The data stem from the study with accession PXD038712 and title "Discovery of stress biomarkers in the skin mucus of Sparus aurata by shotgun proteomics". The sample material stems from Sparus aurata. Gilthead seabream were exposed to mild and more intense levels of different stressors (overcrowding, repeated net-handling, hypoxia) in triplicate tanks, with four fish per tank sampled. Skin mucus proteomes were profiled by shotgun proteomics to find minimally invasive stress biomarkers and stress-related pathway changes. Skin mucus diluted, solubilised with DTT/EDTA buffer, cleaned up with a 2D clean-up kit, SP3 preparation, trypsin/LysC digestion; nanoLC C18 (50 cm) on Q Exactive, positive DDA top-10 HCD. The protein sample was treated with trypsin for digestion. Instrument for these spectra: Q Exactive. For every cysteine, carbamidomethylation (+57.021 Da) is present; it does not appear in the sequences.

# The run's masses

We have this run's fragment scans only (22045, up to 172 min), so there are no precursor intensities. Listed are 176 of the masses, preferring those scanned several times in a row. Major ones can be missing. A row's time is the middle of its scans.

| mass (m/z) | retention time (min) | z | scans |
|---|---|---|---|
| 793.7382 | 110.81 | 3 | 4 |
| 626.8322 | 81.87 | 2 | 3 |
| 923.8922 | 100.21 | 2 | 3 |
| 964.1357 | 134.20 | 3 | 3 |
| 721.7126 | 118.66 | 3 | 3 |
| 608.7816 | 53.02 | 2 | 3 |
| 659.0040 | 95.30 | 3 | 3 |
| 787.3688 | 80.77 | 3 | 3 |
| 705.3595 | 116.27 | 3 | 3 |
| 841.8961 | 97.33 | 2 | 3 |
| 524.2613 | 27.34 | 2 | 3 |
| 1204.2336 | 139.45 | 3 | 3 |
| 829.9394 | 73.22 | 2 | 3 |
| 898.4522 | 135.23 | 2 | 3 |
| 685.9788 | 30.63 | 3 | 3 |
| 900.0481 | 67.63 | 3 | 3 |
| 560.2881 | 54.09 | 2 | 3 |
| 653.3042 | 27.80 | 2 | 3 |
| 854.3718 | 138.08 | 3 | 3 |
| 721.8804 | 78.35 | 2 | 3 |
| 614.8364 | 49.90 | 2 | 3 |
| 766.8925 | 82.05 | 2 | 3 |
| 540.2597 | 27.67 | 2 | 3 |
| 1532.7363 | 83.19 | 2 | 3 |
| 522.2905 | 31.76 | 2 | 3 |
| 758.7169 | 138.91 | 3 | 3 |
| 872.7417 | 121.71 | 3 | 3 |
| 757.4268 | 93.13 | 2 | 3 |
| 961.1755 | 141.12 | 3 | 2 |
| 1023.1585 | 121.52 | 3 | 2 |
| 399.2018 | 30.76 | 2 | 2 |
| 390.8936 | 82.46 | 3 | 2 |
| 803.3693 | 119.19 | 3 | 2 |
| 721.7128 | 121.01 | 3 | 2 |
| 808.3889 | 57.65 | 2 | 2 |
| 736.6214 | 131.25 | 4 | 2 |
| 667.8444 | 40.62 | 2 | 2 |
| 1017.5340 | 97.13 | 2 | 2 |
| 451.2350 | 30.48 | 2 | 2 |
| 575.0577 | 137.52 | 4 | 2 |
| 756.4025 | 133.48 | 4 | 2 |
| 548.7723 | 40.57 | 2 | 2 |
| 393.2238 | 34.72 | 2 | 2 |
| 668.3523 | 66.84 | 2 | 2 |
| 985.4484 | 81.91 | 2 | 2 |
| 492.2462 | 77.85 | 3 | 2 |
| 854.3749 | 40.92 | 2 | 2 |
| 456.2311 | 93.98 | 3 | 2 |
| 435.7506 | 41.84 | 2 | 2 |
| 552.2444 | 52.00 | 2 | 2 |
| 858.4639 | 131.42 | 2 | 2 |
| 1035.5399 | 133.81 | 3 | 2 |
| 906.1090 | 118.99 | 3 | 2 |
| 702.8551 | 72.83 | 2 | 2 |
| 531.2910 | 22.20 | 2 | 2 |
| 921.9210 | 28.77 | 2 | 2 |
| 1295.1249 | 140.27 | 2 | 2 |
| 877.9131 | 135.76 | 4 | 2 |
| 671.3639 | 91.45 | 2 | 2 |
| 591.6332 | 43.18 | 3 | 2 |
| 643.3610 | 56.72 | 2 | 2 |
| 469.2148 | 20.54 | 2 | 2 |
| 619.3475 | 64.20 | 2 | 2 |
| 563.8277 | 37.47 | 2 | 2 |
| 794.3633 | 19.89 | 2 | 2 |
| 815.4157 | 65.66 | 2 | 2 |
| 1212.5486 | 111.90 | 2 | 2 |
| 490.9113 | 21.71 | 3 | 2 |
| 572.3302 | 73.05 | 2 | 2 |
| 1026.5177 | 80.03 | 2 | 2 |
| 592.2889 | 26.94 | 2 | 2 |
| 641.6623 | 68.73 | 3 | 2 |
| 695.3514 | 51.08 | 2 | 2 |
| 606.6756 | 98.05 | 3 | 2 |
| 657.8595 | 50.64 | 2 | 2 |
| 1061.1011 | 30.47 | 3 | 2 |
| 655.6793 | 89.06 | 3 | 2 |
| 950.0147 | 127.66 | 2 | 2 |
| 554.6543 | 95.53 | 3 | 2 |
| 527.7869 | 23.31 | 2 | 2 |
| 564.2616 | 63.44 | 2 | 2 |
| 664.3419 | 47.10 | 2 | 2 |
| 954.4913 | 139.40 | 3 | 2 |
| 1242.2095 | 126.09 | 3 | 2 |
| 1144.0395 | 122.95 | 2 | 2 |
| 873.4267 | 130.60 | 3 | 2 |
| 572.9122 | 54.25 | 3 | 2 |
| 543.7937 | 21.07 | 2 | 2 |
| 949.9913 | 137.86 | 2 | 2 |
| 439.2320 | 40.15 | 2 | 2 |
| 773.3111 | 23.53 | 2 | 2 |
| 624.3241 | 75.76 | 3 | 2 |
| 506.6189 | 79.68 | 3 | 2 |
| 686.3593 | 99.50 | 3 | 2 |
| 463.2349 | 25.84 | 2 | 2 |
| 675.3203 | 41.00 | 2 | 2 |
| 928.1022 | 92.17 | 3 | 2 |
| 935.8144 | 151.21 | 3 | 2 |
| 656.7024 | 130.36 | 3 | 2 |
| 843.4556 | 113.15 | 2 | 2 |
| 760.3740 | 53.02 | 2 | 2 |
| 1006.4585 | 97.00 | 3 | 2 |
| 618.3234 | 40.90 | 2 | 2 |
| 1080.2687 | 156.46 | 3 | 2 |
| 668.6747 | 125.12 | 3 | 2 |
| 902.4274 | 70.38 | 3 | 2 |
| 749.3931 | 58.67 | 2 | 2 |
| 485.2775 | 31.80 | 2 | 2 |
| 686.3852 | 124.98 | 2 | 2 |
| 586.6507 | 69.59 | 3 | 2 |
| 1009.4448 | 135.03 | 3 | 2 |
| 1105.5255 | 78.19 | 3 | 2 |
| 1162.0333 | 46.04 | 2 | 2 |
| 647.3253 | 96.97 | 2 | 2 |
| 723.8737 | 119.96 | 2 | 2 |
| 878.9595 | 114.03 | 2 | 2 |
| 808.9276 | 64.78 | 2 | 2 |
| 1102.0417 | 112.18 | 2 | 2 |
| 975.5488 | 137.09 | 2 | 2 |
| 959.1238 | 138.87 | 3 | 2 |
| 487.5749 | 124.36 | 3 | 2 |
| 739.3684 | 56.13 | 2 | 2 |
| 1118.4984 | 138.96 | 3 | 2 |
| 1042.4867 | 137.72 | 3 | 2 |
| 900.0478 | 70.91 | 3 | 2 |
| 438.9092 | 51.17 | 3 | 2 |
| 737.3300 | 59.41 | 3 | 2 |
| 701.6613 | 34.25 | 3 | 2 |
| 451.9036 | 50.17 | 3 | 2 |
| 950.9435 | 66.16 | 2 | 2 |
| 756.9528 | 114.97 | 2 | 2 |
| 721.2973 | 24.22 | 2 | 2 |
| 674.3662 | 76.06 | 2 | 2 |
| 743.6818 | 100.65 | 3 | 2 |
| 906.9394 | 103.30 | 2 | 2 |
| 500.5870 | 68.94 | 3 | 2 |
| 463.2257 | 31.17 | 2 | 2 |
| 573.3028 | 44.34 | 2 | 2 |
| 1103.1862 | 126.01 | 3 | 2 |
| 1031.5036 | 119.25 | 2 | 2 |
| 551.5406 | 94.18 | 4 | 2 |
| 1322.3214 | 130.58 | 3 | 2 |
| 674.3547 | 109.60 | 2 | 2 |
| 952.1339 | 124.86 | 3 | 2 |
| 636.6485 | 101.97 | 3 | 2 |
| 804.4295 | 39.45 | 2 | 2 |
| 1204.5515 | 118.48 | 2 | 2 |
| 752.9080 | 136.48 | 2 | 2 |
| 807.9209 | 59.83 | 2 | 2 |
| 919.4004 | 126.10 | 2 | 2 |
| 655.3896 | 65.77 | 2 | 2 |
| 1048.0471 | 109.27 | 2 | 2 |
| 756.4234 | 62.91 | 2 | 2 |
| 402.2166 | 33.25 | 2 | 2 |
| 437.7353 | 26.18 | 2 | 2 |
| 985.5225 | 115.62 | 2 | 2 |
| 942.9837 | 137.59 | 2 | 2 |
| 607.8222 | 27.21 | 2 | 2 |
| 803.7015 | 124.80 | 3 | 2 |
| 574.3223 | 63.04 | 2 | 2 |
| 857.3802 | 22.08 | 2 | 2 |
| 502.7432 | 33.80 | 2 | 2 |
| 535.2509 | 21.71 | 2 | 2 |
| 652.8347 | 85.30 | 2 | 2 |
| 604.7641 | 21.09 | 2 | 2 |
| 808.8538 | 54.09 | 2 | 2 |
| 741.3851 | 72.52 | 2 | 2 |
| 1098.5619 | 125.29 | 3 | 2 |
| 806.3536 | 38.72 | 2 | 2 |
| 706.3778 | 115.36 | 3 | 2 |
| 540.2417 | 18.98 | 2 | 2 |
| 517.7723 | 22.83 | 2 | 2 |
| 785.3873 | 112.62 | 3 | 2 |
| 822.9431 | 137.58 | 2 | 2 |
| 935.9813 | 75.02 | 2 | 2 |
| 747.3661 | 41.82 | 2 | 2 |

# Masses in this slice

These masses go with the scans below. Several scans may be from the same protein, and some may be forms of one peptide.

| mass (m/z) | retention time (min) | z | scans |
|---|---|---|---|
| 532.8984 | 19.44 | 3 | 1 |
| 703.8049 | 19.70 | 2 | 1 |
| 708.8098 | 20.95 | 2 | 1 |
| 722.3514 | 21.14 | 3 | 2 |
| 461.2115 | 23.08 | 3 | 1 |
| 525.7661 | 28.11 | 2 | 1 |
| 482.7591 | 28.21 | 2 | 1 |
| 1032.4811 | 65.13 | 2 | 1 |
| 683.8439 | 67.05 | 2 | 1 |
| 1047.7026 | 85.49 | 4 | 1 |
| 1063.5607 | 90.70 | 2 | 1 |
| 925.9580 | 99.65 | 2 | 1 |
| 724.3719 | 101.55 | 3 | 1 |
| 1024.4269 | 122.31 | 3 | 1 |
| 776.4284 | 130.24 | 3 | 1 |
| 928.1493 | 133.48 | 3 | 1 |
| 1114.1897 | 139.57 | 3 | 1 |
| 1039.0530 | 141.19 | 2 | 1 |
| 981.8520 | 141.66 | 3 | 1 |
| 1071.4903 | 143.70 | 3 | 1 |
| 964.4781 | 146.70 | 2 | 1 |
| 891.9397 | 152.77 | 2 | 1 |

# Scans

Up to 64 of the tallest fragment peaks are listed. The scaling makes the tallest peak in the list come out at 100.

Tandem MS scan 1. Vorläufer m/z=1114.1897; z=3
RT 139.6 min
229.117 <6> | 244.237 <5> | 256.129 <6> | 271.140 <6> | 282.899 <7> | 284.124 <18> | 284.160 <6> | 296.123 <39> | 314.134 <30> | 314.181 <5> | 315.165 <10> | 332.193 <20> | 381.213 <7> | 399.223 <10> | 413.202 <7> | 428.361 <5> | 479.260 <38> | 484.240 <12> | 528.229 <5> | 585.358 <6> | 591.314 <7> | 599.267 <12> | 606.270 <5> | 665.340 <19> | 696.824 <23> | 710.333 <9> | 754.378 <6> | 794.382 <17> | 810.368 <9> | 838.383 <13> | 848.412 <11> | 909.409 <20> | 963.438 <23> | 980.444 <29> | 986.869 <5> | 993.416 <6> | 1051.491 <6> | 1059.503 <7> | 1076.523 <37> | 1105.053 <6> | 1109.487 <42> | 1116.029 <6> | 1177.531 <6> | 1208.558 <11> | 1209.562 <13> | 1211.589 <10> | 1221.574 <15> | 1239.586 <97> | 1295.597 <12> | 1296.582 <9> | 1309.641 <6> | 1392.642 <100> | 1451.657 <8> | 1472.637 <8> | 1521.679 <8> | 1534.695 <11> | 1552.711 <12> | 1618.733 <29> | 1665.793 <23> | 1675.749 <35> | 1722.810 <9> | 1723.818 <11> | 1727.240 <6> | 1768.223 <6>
Annotation: 332.193 is y3, 479.260 is y4, 665.340 is y5, 794.382 is y6, 909.409 is y7, 980.444 is y8, 1109.487 is y9, 1208.558 is y10, 1295.597 is y11, 1392.642 is y12, 696.824 is y12++, 1521.679 is y13, 1618.733 is y14, 1675.749 is y15, 838.383 is y15++, 1051.491 is y19++, 591.314 is b5, 848.412 is b7, 963.438 is b8, 1076.523 is b9, 1239.586 is b10, 1451.657 is b12, 1552.711 is b13, 1665.793 is b14, 1722.810 is b15, 314.181 is y3-H2O, 315.165 is y3-NH3, 314.134 is b3-NH3, 1059.503 is b9-NH3, 1221.574 is b10-H2O, 1534.695 is b13-H2O, 1211.589 is a10, 229.117 is int(DL), 284.124 is int(GPE), 284.160 is int(PSV), 413.202 is int(EPSV), 484.240 is int(PDTIG), 599.267 is int(PSVEAD), 1209.562 is y10 13C, 1723.818 is b15 13C
Peptide: KSDLFQEDLYPDTIGPEPSVEADEWFQGK - 0.99

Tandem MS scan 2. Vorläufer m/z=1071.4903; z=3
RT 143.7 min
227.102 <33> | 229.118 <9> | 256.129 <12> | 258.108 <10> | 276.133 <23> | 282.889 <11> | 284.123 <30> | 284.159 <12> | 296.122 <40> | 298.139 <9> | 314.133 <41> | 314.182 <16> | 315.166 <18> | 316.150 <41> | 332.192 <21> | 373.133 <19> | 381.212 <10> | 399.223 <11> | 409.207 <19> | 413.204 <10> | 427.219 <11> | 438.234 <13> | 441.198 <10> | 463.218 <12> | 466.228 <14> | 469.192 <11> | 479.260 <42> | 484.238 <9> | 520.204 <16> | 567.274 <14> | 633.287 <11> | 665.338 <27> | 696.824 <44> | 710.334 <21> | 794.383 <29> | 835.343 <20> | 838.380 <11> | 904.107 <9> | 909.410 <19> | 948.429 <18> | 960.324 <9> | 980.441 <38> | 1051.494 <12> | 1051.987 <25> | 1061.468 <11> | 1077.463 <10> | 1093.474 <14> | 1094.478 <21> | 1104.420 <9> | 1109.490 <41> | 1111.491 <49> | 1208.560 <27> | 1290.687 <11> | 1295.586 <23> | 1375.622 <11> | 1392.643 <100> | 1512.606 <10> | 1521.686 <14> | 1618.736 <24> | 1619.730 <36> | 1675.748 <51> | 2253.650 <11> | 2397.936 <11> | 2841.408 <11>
Compared with scan 1, the neutral mass is about 128.10 Da lighter. The peaks in common include scan 1's y11, y12, y12++, y13, y14, y15, y15++ and y19++. Shifted by that mass: that scan's b5 to 463.218 (b4 here), b8 to 835.343 (b7 here), b9 to 948.429 (b8 here), b10 to 1111.491 (b9 here).
Annotation: 332.192 is y3, 479.260 is y4, 665.338 is y5, 794.383 is y6, 909.410 is y7, 980.441 is y8, 1109.490 is y9, 1295.586 is y11, 1392.643 is y12, 696.824 is y12++, 1521.686 is y13, 1618.736 is y14, 1675.748 is y15, 838.380 is y15++, 1051.494 is y19++, 1375.622 is y24++, 316.150 is b3, 463.218 is b4, 835.343 is b7, 948.429 is b8, 1111.491 is b9, 314.182 is y3-H2O, 315.166 is y3-NH3, 298.139 is b3-H2O, 1093.474 is b9-H2O, 1094.478 is b9-NH3, 227.102 is int(PE), 229.118 is int(DL), 258.108 is int(QE), 276.133 is int(FQ), 284.123 is int(GPE), 284.159 is int(PSV), 296.122 is int(PDT-H2O), 314.133 is int(PDT), 373.133 is int(QED), 413.204 is int(EPSV), 427.219 is int(PDTI), 484.238 is int(PDTIG), 520.204 is int(FQED), 1051.987 is y19++ 13C, 1619.730 is y14 13C
Peptide: SDLFQEDLYPDTIGPEPSVEADEWFQGK - 0.99

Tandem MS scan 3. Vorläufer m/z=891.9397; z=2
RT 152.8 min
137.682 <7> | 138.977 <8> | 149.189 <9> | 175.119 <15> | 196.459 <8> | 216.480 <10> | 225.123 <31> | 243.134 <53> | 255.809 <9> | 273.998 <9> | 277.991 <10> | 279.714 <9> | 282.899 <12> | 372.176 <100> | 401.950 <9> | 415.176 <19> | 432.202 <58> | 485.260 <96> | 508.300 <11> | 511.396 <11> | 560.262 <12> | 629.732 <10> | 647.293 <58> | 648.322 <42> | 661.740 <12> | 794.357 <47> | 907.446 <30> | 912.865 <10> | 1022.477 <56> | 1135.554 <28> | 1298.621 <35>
Annotation: 175.119 is y1, 432.202 is y3, 560.262 is y4, 647.293 is y5, 794.357 is y6, 907.446 is y7, 1022.477 is y8, 1135.554 is y9, 1298.621 is y10, 243.134 is b2, 372.176 is b3, 485.260 is b4, 648.322 is b5, 415.176 is y3-NH3, 225.123 is b2-H2O
Peptide: [Acetyl]-SLELYLDLFSQPCR - 0.99

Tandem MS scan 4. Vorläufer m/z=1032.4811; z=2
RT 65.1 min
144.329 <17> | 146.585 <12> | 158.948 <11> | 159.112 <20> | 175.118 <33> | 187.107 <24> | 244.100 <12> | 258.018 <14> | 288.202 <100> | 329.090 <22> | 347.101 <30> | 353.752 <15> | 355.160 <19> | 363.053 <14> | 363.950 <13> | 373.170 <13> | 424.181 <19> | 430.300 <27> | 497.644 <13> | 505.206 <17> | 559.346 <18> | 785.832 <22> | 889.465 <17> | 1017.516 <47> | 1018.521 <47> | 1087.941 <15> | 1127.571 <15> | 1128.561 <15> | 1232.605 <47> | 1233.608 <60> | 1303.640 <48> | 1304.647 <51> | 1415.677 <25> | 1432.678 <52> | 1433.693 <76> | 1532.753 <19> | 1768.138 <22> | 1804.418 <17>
Annotation: 430.300 is y4, 559.346 is y5, 889.465 is y8, 1017.516 is y10, 1232.605 is y12, 1303.640 is y13, 1432.678 is y14, 187.107 is b2, 373.170 is b4, 1127.571 is y11-H2O, 1128.561 is y11-NH3, 355.160 is b4-H2O, 159.112 is a2, 329.090 is int(EGC-H2O), 347.101 is int(EGC), 1018.521 is y10 13C, 1233.608 is y12 13C, 1304.647 is y13 13C, 1433.693 is y14 13C
Peptide: SVEGCVEASQGATNDEGLLK - 0.90

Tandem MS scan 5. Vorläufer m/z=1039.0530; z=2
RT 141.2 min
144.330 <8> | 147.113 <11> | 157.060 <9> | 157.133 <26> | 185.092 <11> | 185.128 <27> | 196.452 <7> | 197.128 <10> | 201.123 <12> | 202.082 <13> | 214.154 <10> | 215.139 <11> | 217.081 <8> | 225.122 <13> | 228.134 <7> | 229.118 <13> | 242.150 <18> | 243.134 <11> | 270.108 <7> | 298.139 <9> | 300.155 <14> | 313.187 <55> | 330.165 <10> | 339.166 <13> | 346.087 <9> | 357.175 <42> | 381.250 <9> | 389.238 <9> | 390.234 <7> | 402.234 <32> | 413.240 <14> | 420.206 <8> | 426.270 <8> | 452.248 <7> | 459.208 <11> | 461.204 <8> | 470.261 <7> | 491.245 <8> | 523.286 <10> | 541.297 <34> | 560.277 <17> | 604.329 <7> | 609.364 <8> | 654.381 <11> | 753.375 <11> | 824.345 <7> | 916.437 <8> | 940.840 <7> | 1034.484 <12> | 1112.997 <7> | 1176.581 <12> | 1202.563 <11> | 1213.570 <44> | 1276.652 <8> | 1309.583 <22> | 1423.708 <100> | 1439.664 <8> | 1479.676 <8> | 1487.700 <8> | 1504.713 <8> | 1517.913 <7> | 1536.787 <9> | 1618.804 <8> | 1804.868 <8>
Annotation: 147.113 is y1, 390.234 is y4, 753.375 is y7, 916.437 is y8, 1213.570 is y11, 1423.708 is y13, 1536.787 is y14, 185.128 is b2, 313.187 is b3, 426.270 is b4, 541.297 is b5, 654.381 is b6, 523.286 is b5-H2O, 157.133 is a2, 298.139 is int(PEA), 461.204 is int(PEAY), 470.261 is int(IQLD)
Peptide: AIQLDIPLPEAYSFESVGK - 0.90
Likely co-fragmented peptide: GAIDDDVAEADIISTVEFNHTGELLATGDK/3 at m/z 1039.50, with 242.150 is b3, 357.175 is b4, 420.206 is y4, 491.245 is y5, 604.329 is y6

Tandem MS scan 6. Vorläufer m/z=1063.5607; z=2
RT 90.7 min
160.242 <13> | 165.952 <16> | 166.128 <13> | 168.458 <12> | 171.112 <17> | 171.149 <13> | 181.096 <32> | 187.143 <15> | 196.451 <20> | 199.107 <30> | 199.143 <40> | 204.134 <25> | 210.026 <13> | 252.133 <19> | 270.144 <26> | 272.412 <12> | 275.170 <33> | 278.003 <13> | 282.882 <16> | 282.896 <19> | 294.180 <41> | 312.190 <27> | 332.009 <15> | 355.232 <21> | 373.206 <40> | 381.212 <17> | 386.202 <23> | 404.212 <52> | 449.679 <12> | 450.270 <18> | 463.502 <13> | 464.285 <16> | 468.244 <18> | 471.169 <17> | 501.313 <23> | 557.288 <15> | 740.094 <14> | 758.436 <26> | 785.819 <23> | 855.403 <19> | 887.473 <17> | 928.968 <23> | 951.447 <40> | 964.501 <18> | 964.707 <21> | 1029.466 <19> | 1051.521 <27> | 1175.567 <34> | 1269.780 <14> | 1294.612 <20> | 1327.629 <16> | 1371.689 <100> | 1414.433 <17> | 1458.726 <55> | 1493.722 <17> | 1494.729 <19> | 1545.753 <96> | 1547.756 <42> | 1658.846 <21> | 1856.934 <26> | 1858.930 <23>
Annotation: 204.134 is y2, 275.170 is y3, 404.212 is y4, 758.436 is y7, 887.473 is y8, 1175.567 is y10, 1371.689 is y12, 1458.726 is y13, 1545.753 is y14, 1658.846 is y15, 1856.934 is y17, 928.968 is y17++, 199.143 is b2, 386.202 is y4-H2O, 450.270 is b5-H2O, 171.149 is a2, 171.112 is int(VA), 181.096 is int(PT-H2O), 199.107 is int(PT), 252.133 is int(APT-H2O), 270.144 is int(APT), 294.180 is int(PTI-H2O), 312.190 is int(PTI), 355.232 is int(QLI)
Peptide: VVAPTISSPVCQEQLIEAGK - 0.99

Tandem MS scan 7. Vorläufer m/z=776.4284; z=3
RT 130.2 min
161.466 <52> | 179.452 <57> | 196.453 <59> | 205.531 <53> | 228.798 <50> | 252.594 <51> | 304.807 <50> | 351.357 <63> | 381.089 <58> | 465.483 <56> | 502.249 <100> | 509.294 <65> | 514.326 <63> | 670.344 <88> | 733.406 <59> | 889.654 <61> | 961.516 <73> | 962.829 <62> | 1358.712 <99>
Annotation: 733.406 is y7, 961.516 is y9, 1358.712 is y13
Peptide: QETISLVVVPSNVDIATTEALK - 0.60

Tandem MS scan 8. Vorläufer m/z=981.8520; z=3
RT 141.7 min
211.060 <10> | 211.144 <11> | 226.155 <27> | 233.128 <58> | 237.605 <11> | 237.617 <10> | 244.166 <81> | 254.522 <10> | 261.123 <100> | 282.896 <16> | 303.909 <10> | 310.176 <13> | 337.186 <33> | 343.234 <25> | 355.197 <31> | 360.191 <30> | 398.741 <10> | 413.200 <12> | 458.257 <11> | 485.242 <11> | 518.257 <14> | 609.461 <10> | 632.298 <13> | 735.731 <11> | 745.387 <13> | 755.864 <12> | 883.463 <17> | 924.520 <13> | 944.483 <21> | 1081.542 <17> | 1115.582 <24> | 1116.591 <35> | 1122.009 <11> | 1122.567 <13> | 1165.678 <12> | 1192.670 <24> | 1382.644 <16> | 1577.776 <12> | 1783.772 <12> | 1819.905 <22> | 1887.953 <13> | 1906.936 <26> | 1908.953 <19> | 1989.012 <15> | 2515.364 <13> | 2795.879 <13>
Annotation: 244.166 is y2, 343.234 is y3, 458.257 is y4, 745.387 is y6, 944.483 is y8, 1081.542 is y9, 1382.644 is y11, 755.864 is y12++, 1819.905 is y15, 1906.936 is y16, 1115.582 is y19++, 261.123 is b2, 360.191 is b3, 924.520 is b9, 226.155 is y2-H2O, 233.128 is a2, 211.144 is int(PL), 355.197 is int(PVGT)
Peptide: YPVPVGTPLISPLVQWDHAQTWDVPK - 0.99

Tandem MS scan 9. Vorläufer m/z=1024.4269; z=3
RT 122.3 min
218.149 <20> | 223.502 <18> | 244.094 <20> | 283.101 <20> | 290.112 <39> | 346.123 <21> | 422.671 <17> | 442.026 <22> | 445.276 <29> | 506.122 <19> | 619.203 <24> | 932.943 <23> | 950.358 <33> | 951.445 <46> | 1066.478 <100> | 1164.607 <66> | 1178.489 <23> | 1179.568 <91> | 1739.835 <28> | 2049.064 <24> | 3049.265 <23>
Annotation: 218.149 is y2, 445.276 is y4, 951.445 is y8, 1066.478 is y9, 1179.568 is y10, 950.358 is b8
Peptide: TLDCDDMVYCGVYDNALDNDNYNLAK - 0.60

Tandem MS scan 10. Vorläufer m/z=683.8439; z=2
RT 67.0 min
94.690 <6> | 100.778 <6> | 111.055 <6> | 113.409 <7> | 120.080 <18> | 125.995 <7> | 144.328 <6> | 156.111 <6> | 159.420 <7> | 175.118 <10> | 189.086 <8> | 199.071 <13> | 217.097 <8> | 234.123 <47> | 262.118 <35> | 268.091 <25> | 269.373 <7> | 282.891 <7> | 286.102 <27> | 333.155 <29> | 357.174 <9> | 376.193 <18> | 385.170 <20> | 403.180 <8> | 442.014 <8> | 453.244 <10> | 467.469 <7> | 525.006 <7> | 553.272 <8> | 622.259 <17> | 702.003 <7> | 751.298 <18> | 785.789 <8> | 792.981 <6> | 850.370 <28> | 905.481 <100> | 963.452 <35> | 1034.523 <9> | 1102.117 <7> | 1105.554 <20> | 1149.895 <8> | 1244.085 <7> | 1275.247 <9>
Annotation: 175.118 is y1, 905.481 is y8, 453.244 is y8++, 1034.523 is y9, 1105.554 is y10, 262.118 is b2, 333.155 is b3, 234.123 is a2, 120.080 is Imm-F
Peptide: NFAEPGSNVYLR - 0.90
Likely co-fragmented peptide: DTSVIVEMDNSR/2 at m/z 683.32, with 376.193 is y3, 403.180 is b4, 622.259 is y5, 751.298 is y6, 850.370 is y7, 963.452 is y8

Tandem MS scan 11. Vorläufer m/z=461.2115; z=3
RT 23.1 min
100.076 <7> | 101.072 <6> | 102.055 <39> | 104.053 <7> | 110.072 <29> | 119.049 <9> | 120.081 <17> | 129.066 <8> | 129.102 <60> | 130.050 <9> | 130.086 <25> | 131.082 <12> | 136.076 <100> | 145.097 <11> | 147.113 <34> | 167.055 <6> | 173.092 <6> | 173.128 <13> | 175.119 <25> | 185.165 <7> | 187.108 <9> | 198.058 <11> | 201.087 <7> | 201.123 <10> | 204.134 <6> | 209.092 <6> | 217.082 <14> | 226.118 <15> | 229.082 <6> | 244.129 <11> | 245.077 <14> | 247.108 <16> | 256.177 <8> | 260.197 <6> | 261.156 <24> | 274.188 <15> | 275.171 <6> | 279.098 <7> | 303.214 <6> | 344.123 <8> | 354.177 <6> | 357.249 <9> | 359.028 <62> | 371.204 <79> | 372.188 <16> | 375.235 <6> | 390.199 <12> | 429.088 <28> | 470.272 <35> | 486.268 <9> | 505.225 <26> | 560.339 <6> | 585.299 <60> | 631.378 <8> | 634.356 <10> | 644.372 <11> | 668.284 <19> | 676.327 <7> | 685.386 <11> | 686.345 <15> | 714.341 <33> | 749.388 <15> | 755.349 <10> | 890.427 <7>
Annotation: 147.113 is y1, 261.156 is y2, 131.082 is y2++, 390.199 is y3, 505.225 is y4, 668.284 is y5, 256.177 is b2, 371.204 is b3, 470.272 is b4, 585.299 is b5, 714.341 is b6, 129.102 is y1-H2O, 130.086 is y1-NH3, 244.129 is y2-NH3, 372.188 is y3-H2O, 120.081 is b2-NH3++, 354.177 is b3-NH3, 686.345 is a6, 217.082 is int(DE-CO), 245.077 is int(DE), 279.098 is int(YD), 102.055 is Imm-E, 136.076 is Imm-Y
Peptide: RVDVDEYDENK - 0.99

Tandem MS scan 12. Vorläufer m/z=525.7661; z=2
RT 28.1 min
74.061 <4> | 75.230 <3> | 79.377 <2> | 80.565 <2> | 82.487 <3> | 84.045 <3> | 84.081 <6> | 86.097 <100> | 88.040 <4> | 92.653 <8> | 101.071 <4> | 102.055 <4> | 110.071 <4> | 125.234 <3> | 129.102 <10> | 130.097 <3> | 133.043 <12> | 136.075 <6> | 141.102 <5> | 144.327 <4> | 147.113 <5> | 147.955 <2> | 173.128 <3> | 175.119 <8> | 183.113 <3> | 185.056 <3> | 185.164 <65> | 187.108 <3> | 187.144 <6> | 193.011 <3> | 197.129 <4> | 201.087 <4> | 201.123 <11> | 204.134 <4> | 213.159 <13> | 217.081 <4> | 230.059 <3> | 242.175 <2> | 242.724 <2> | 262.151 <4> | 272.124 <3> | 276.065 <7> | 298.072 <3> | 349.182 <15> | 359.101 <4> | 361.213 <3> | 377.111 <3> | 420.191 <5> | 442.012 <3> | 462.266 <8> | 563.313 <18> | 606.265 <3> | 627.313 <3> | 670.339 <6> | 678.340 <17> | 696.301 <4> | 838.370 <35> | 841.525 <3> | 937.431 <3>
Annotation: 175.119 is y1, 262.151 is y2, 349.182 is y3, 462.266 is y4, 563.313 is y5, 678.340 is y6, 838.370 is y7, 937.431 is y8, 213.159 is b2, 185.164 is a2, 173.128 is int(IS-CO), 183.113 is int(IS-H2O), 201.123 is int(IS), 217.081 is int(DT), 276.065 is int(CD), 359.101 is int(CDT-H2O), 377.111 is int(CDT), 74.061 is Imm-T, 86.097 is Imm-L/I, 88.040 is Imm-D, 133.043 is Imm-C(cam)
Peptide: LVCDTISSR - 0.99

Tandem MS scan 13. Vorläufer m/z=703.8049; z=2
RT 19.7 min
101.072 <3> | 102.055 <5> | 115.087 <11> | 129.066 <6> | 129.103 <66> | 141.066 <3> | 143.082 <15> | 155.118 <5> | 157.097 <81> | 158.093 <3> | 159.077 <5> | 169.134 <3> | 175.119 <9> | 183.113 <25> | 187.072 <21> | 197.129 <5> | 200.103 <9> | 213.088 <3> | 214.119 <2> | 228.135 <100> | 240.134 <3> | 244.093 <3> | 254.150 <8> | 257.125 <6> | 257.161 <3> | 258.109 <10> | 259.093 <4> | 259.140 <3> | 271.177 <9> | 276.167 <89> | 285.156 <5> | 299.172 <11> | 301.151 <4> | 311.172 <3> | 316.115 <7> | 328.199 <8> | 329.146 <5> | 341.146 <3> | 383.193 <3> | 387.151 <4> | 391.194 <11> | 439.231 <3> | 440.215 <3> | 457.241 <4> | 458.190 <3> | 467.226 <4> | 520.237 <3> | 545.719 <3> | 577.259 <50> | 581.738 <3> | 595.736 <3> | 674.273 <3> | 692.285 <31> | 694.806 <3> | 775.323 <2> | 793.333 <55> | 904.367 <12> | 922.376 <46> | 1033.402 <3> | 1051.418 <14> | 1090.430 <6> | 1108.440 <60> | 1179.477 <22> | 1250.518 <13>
Annotation: no ion series assigned
Peptide: not identified

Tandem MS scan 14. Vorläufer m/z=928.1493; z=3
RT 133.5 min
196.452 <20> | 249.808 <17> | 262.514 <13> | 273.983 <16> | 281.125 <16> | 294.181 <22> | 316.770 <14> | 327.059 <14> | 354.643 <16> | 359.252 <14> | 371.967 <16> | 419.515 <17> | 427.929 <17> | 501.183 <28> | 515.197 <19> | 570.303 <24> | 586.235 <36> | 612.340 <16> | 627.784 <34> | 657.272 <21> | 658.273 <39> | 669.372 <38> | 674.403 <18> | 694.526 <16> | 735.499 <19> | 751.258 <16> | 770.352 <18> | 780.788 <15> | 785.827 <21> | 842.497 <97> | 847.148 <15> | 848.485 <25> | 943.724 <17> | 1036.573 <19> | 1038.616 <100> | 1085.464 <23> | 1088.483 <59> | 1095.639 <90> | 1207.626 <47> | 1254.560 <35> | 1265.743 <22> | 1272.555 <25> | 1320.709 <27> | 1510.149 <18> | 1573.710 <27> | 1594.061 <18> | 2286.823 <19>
Annotation: no ion series assigned
Peptide: unassigned

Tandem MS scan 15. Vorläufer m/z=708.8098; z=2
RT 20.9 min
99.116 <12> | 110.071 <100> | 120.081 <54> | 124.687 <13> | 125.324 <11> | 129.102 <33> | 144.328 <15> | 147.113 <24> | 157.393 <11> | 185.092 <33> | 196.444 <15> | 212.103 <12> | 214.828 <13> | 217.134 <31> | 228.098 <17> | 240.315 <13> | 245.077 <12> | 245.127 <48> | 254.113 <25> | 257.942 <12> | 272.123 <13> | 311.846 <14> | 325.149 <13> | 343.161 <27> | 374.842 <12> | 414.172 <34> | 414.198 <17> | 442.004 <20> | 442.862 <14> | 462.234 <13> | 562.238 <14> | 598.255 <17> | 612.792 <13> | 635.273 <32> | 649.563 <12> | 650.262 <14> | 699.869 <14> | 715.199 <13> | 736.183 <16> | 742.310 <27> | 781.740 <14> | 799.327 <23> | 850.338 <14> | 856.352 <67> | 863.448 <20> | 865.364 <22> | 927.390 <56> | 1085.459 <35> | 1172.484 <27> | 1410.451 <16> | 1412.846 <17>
Annotation: 414.172 is y5, 598.255 is y7, 742.310 is y9, 799.327 is y10, 856.352 is y11, 927.390 is y12, 1085.459 is y14, 1172.484 is y15, 635.273 is y16++, 245.127 is b2, 217.134 is a2, 185.092 is int(PS), 254.113 is int(PSS-H2O), 272.123 is int(PSS), 343.161 is int(PSSA), 414.198 is int(PSSAA), 110.071 is Imm-H, 120.081 is Imm-F
Peptide: FPSSAAGGSGPSHGSGG - 0.99

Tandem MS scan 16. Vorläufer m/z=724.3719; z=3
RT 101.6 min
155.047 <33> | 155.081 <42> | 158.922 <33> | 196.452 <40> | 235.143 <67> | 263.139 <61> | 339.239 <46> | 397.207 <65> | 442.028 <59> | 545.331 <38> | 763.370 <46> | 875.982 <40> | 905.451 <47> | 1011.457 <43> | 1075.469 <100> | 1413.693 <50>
Annotation: 1075.469 is y9, 1413.693 is y12, 905.451 is y16++, 263.139 is b2, 763.370 is y13-NH3++, 235.143 is a2, 155.081 is int(PG), 339.239 is int(PLK), 397.207 is int(PGIE)
Peptide: VYVPGIEPLKPGEELEMDR - 0.90

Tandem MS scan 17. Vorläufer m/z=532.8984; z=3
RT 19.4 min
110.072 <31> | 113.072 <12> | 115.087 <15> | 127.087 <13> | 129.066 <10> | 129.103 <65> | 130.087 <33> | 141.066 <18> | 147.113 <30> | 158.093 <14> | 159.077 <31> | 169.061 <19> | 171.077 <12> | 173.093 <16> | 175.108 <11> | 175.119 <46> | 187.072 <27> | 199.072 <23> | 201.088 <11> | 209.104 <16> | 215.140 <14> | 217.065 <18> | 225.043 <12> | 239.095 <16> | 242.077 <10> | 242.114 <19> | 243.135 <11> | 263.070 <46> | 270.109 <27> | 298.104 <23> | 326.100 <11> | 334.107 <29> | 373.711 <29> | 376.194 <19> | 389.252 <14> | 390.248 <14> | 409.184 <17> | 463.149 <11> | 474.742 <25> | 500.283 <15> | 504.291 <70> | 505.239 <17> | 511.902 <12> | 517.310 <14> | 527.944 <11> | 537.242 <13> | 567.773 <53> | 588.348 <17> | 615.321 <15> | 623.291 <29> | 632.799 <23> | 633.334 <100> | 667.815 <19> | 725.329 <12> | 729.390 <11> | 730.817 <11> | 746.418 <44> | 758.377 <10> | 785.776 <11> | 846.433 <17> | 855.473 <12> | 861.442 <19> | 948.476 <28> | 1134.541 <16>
Annotation: 147.113 is y1, 390.248 is y3, 504.291 is y4, 633.334 is y5, 746.418 is y6, 373.711 is y6++, 861.442 is y7, 948.476 is y8, 474.742 is y8++, 1134.541 is y10, 567.773 is y10++, 667.815 is y12++, 725.329 is y13++, 263.070 is b2, 334.107 is b3, 463.149 is b4, 129.103 is y1-H2O, 130.087 is y1-NH3, 615.321 is y5-H2O, 729.390 is y6-NH3, 623.291 is y11-H2O++, 199.072 is b2-CH4SO, 270.109 is b3-CH4SO, 159.077 is int(DA-CO), 173.093 is int(AE-CO), 187.072 is int(DA), 201.088 is int(AE), 215.140 is int(LE-CO), 243.135 is int(LE)
Peptide: M[Oxidation]DAEGESDLENSRK - 0.99

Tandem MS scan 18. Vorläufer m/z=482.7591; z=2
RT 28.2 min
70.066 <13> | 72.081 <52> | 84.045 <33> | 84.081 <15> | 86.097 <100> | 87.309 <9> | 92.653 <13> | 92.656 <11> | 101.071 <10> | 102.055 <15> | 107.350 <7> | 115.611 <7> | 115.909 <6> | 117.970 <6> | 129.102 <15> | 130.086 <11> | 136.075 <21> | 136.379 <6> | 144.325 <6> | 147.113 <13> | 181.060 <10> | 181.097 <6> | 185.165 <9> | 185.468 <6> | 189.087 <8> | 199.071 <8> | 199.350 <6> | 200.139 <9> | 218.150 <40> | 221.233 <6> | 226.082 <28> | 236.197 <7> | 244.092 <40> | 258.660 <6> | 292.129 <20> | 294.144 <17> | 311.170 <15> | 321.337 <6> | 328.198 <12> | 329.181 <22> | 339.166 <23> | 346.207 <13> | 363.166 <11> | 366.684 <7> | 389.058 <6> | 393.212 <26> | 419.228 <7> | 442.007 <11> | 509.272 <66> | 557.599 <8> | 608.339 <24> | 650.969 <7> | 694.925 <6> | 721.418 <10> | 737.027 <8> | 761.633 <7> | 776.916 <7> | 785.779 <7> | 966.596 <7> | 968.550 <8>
Annotation: 147.113 is y1, 218.150 is y2, 346.207 is y3, 509.272 is y4, 608.339 is y5, 721.418 is y6, 244.092 is b2, 129.102 is y1-H2O, 130.086 is y1-NH3, 200.139 is y2-H2O, 328.198 is y3-H2O, 226.082 is b2-H2O, 339.166 is b3-H2O, 102.055 is a1, 329.181 is a3, 292.129 is int(YQ), 363.166 is int(YQA), 72.081 is Imm-V, 84.045 is Imm-E-H2O, 84.081 is Imm-K-NH3, 86.097 is Imm-L/I, 101.071 is Imm-Q, 136.075 is Imm-Y
Peptide: ENLVYQAK - 0.99

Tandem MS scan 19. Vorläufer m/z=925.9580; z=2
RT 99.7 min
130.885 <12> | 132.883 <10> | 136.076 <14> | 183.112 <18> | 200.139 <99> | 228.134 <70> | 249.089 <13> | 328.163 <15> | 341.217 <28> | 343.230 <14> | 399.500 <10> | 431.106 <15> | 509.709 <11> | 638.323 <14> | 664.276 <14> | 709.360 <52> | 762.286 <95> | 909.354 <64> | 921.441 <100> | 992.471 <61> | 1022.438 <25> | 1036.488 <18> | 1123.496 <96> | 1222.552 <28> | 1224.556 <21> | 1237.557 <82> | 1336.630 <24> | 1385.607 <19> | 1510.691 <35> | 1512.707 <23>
Annotation: 638.323 is y5, 709.360 is y6, 921.441 is y8, 992.471 is y9, 1237.557 is y11, 1336.630 is y12, 1510.691 is y14, 228.134 is b2, 341.217 is b3, 200.139 is a2
Peptide: NILSSVNMAPDAQFSTR - 0.99

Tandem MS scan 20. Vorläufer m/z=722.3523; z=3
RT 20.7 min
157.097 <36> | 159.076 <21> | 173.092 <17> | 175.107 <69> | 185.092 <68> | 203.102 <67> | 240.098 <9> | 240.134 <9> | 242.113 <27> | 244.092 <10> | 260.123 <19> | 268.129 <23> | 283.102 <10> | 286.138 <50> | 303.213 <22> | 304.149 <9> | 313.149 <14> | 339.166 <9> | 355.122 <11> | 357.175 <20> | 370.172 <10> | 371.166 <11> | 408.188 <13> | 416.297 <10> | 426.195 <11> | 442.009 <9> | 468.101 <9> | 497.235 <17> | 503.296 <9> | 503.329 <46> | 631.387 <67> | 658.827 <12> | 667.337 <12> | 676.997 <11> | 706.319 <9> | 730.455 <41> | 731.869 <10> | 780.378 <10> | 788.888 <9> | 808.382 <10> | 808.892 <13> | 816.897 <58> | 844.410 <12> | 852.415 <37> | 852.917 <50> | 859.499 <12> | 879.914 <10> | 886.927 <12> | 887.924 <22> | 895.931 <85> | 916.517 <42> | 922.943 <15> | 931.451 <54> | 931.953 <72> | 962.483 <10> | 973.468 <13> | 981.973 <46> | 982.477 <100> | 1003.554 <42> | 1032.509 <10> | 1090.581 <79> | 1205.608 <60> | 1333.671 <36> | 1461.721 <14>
Annotation: 303.213 is y2, 416.297 is y3, 503.329 is y4, 631.387 is y5, 730.455 is y6, 859.499 is y7, 916.517 is y8, 1003.554 is y9, 1090.581 is y10, 1205.608 is y11, 1333.671 is y12, 667.337 is y12++, 1461.721 is y13, 816.897 is y15++, 852.415 is y16++, 895.931 is y17++, 931.451 is y18++, 981.973 is y19++, 203.102 is b2, 304.149 is b3, 658.827 is y12-NH3++, 808.382 is y15-NH3++, 886.927 is y17-H2O++, 922.943 is y18-NH3++, 973.468 is y19-NH3++, 185.092 is b2-H2O, 286.138 is b3-H2O, 357.175 is b4-H2O, 175.107 is a2, 159.076 is int(AS), 173.092 is int(TA), 242.113 is int(TAS-H2O), 244.092 is int(QD), 260.123 is int(TAS), 371.166 is int(NQQ), 852.917 is y16++ 13C, 931.953 is y18++ 13C, 982.477 is y19++ 13C
Peptide: TTTASAGNQQDSSGEVQSLRK - 0.99

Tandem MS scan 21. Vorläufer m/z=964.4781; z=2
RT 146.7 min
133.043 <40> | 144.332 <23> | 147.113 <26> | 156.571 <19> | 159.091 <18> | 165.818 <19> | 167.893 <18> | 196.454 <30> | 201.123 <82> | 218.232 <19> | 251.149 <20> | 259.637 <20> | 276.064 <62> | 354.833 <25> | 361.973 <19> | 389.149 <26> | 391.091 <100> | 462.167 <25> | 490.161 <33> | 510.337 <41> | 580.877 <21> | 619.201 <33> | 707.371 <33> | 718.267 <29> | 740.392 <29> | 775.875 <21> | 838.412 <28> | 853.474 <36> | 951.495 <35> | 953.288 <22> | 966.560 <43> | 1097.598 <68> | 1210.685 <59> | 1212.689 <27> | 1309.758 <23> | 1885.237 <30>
Annotation: 147.113 is y1, 510.337 is y4, 740.392 is y6, 853.474 is y7, 966.560 is y8, 1097.598 is y9, 1210.685 is y10, 1309.758 is y11, 389.149 is b3, 619.201 is b5, 718.267 is b6, 201.123 is a2, 251.149 is int(HL), 276.064 is int(CD), 391.091 is int(CDD), 490.161 is int(CDDV), 133.043 is Imm-C(cam)
Peptide: DICDDVLMLLDDHLIK - 0.98

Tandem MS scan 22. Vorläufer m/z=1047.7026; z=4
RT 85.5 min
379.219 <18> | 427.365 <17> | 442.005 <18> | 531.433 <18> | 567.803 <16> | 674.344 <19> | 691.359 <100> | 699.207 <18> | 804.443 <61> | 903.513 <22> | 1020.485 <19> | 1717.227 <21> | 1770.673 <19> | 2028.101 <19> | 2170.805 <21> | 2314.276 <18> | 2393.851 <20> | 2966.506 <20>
Annotation: no ion series assigned
Peptide: none found

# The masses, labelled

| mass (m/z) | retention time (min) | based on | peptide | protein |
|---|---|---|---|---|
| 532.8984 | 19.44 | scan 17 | M[Oxidation]DAEGESDLENSRK | TLN1 |
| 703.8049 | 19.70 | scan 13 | not assigned | - |
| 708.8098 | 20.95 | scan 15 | FPSSAAGGSGPSHGSGG | VCP |
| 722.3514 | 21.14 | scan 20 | TTTASAGNQQDSSGEVQSLRK | coro1a |
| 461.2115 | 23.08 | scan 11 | RVDVDEYDENK | ARPC5 |
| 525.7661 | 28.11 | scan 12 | LVCDTISSR | Phosphotransferase (A0A671VCB1) |
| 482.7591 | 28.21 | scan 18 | ENLVYQAK | 14-3-3 protein epsilon (A0A671W001) |
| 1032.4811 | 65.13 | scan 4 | SVEGCVEASQGATNDEGLLK | TLN1 |
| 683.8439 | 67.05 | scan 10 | NFAEPGSNVYLR | AGL |
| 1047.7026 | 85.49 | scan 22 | not assigned | - |
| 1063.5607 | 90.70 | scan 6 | VVAPTISSPVCQEQLIEAGK | TLN1 |
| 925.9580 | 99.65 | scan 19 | NILSSVNMAPDAQFSTR | GANAB |
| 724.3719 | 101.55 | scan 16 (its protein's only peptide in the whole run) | VYVPGIEPLKPGEELEMDR | GRWD1 (rests on one peptide) |
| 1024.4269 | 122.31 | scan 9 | TLDCDDMVYCGVYDNALDNDNYNLAK (uncertain) | AGL, if the peptide is right |
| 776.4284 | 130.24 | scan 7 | QETISLVVVPSNVDIATTEALK (uncertain) | MX1, if the peptide is right |
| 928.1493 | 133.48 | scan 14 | not assigned | - |
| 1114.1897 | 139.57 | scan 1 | KSDLFQEDLYPDTIGPEPSVEADEWFQGK | coro1a |
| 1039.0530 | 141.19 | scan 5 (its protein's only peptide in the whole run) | AIQLDIPLPEAYSFESVGK | N-acyl-aromatic-L-amino acid amidohydrolase (A0A671TVW0) (rests on one peptide) |
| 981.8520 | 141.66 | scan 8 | YPVPVGTPLISPLVQWDHAQTWDVPK | FASN |
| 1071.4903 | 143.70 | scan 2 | SDLFQEDLYPDTIGPEPSVEADEWFQGK | coro1a |
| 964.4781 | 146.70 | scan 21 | DICDDVLMLLDDHLIK | ywhaq |
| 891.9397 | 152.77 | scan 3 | [Acetyl]-SLELYLDLFSQPCR | gstt1b |

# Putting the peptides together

- Scans 1, 2 and 20: 3 peptides of Coronin (coro1a, A0A671Y936). These scans cover residues 355-383 and 414-434 of its 457 residues.
- Scans 4, 6 and 17: 3 peptides of Talin 1 (TLN1, A0A671YKR0). These scans cover residues 729-748, 753-772 and 849-862 of its 2545 residues.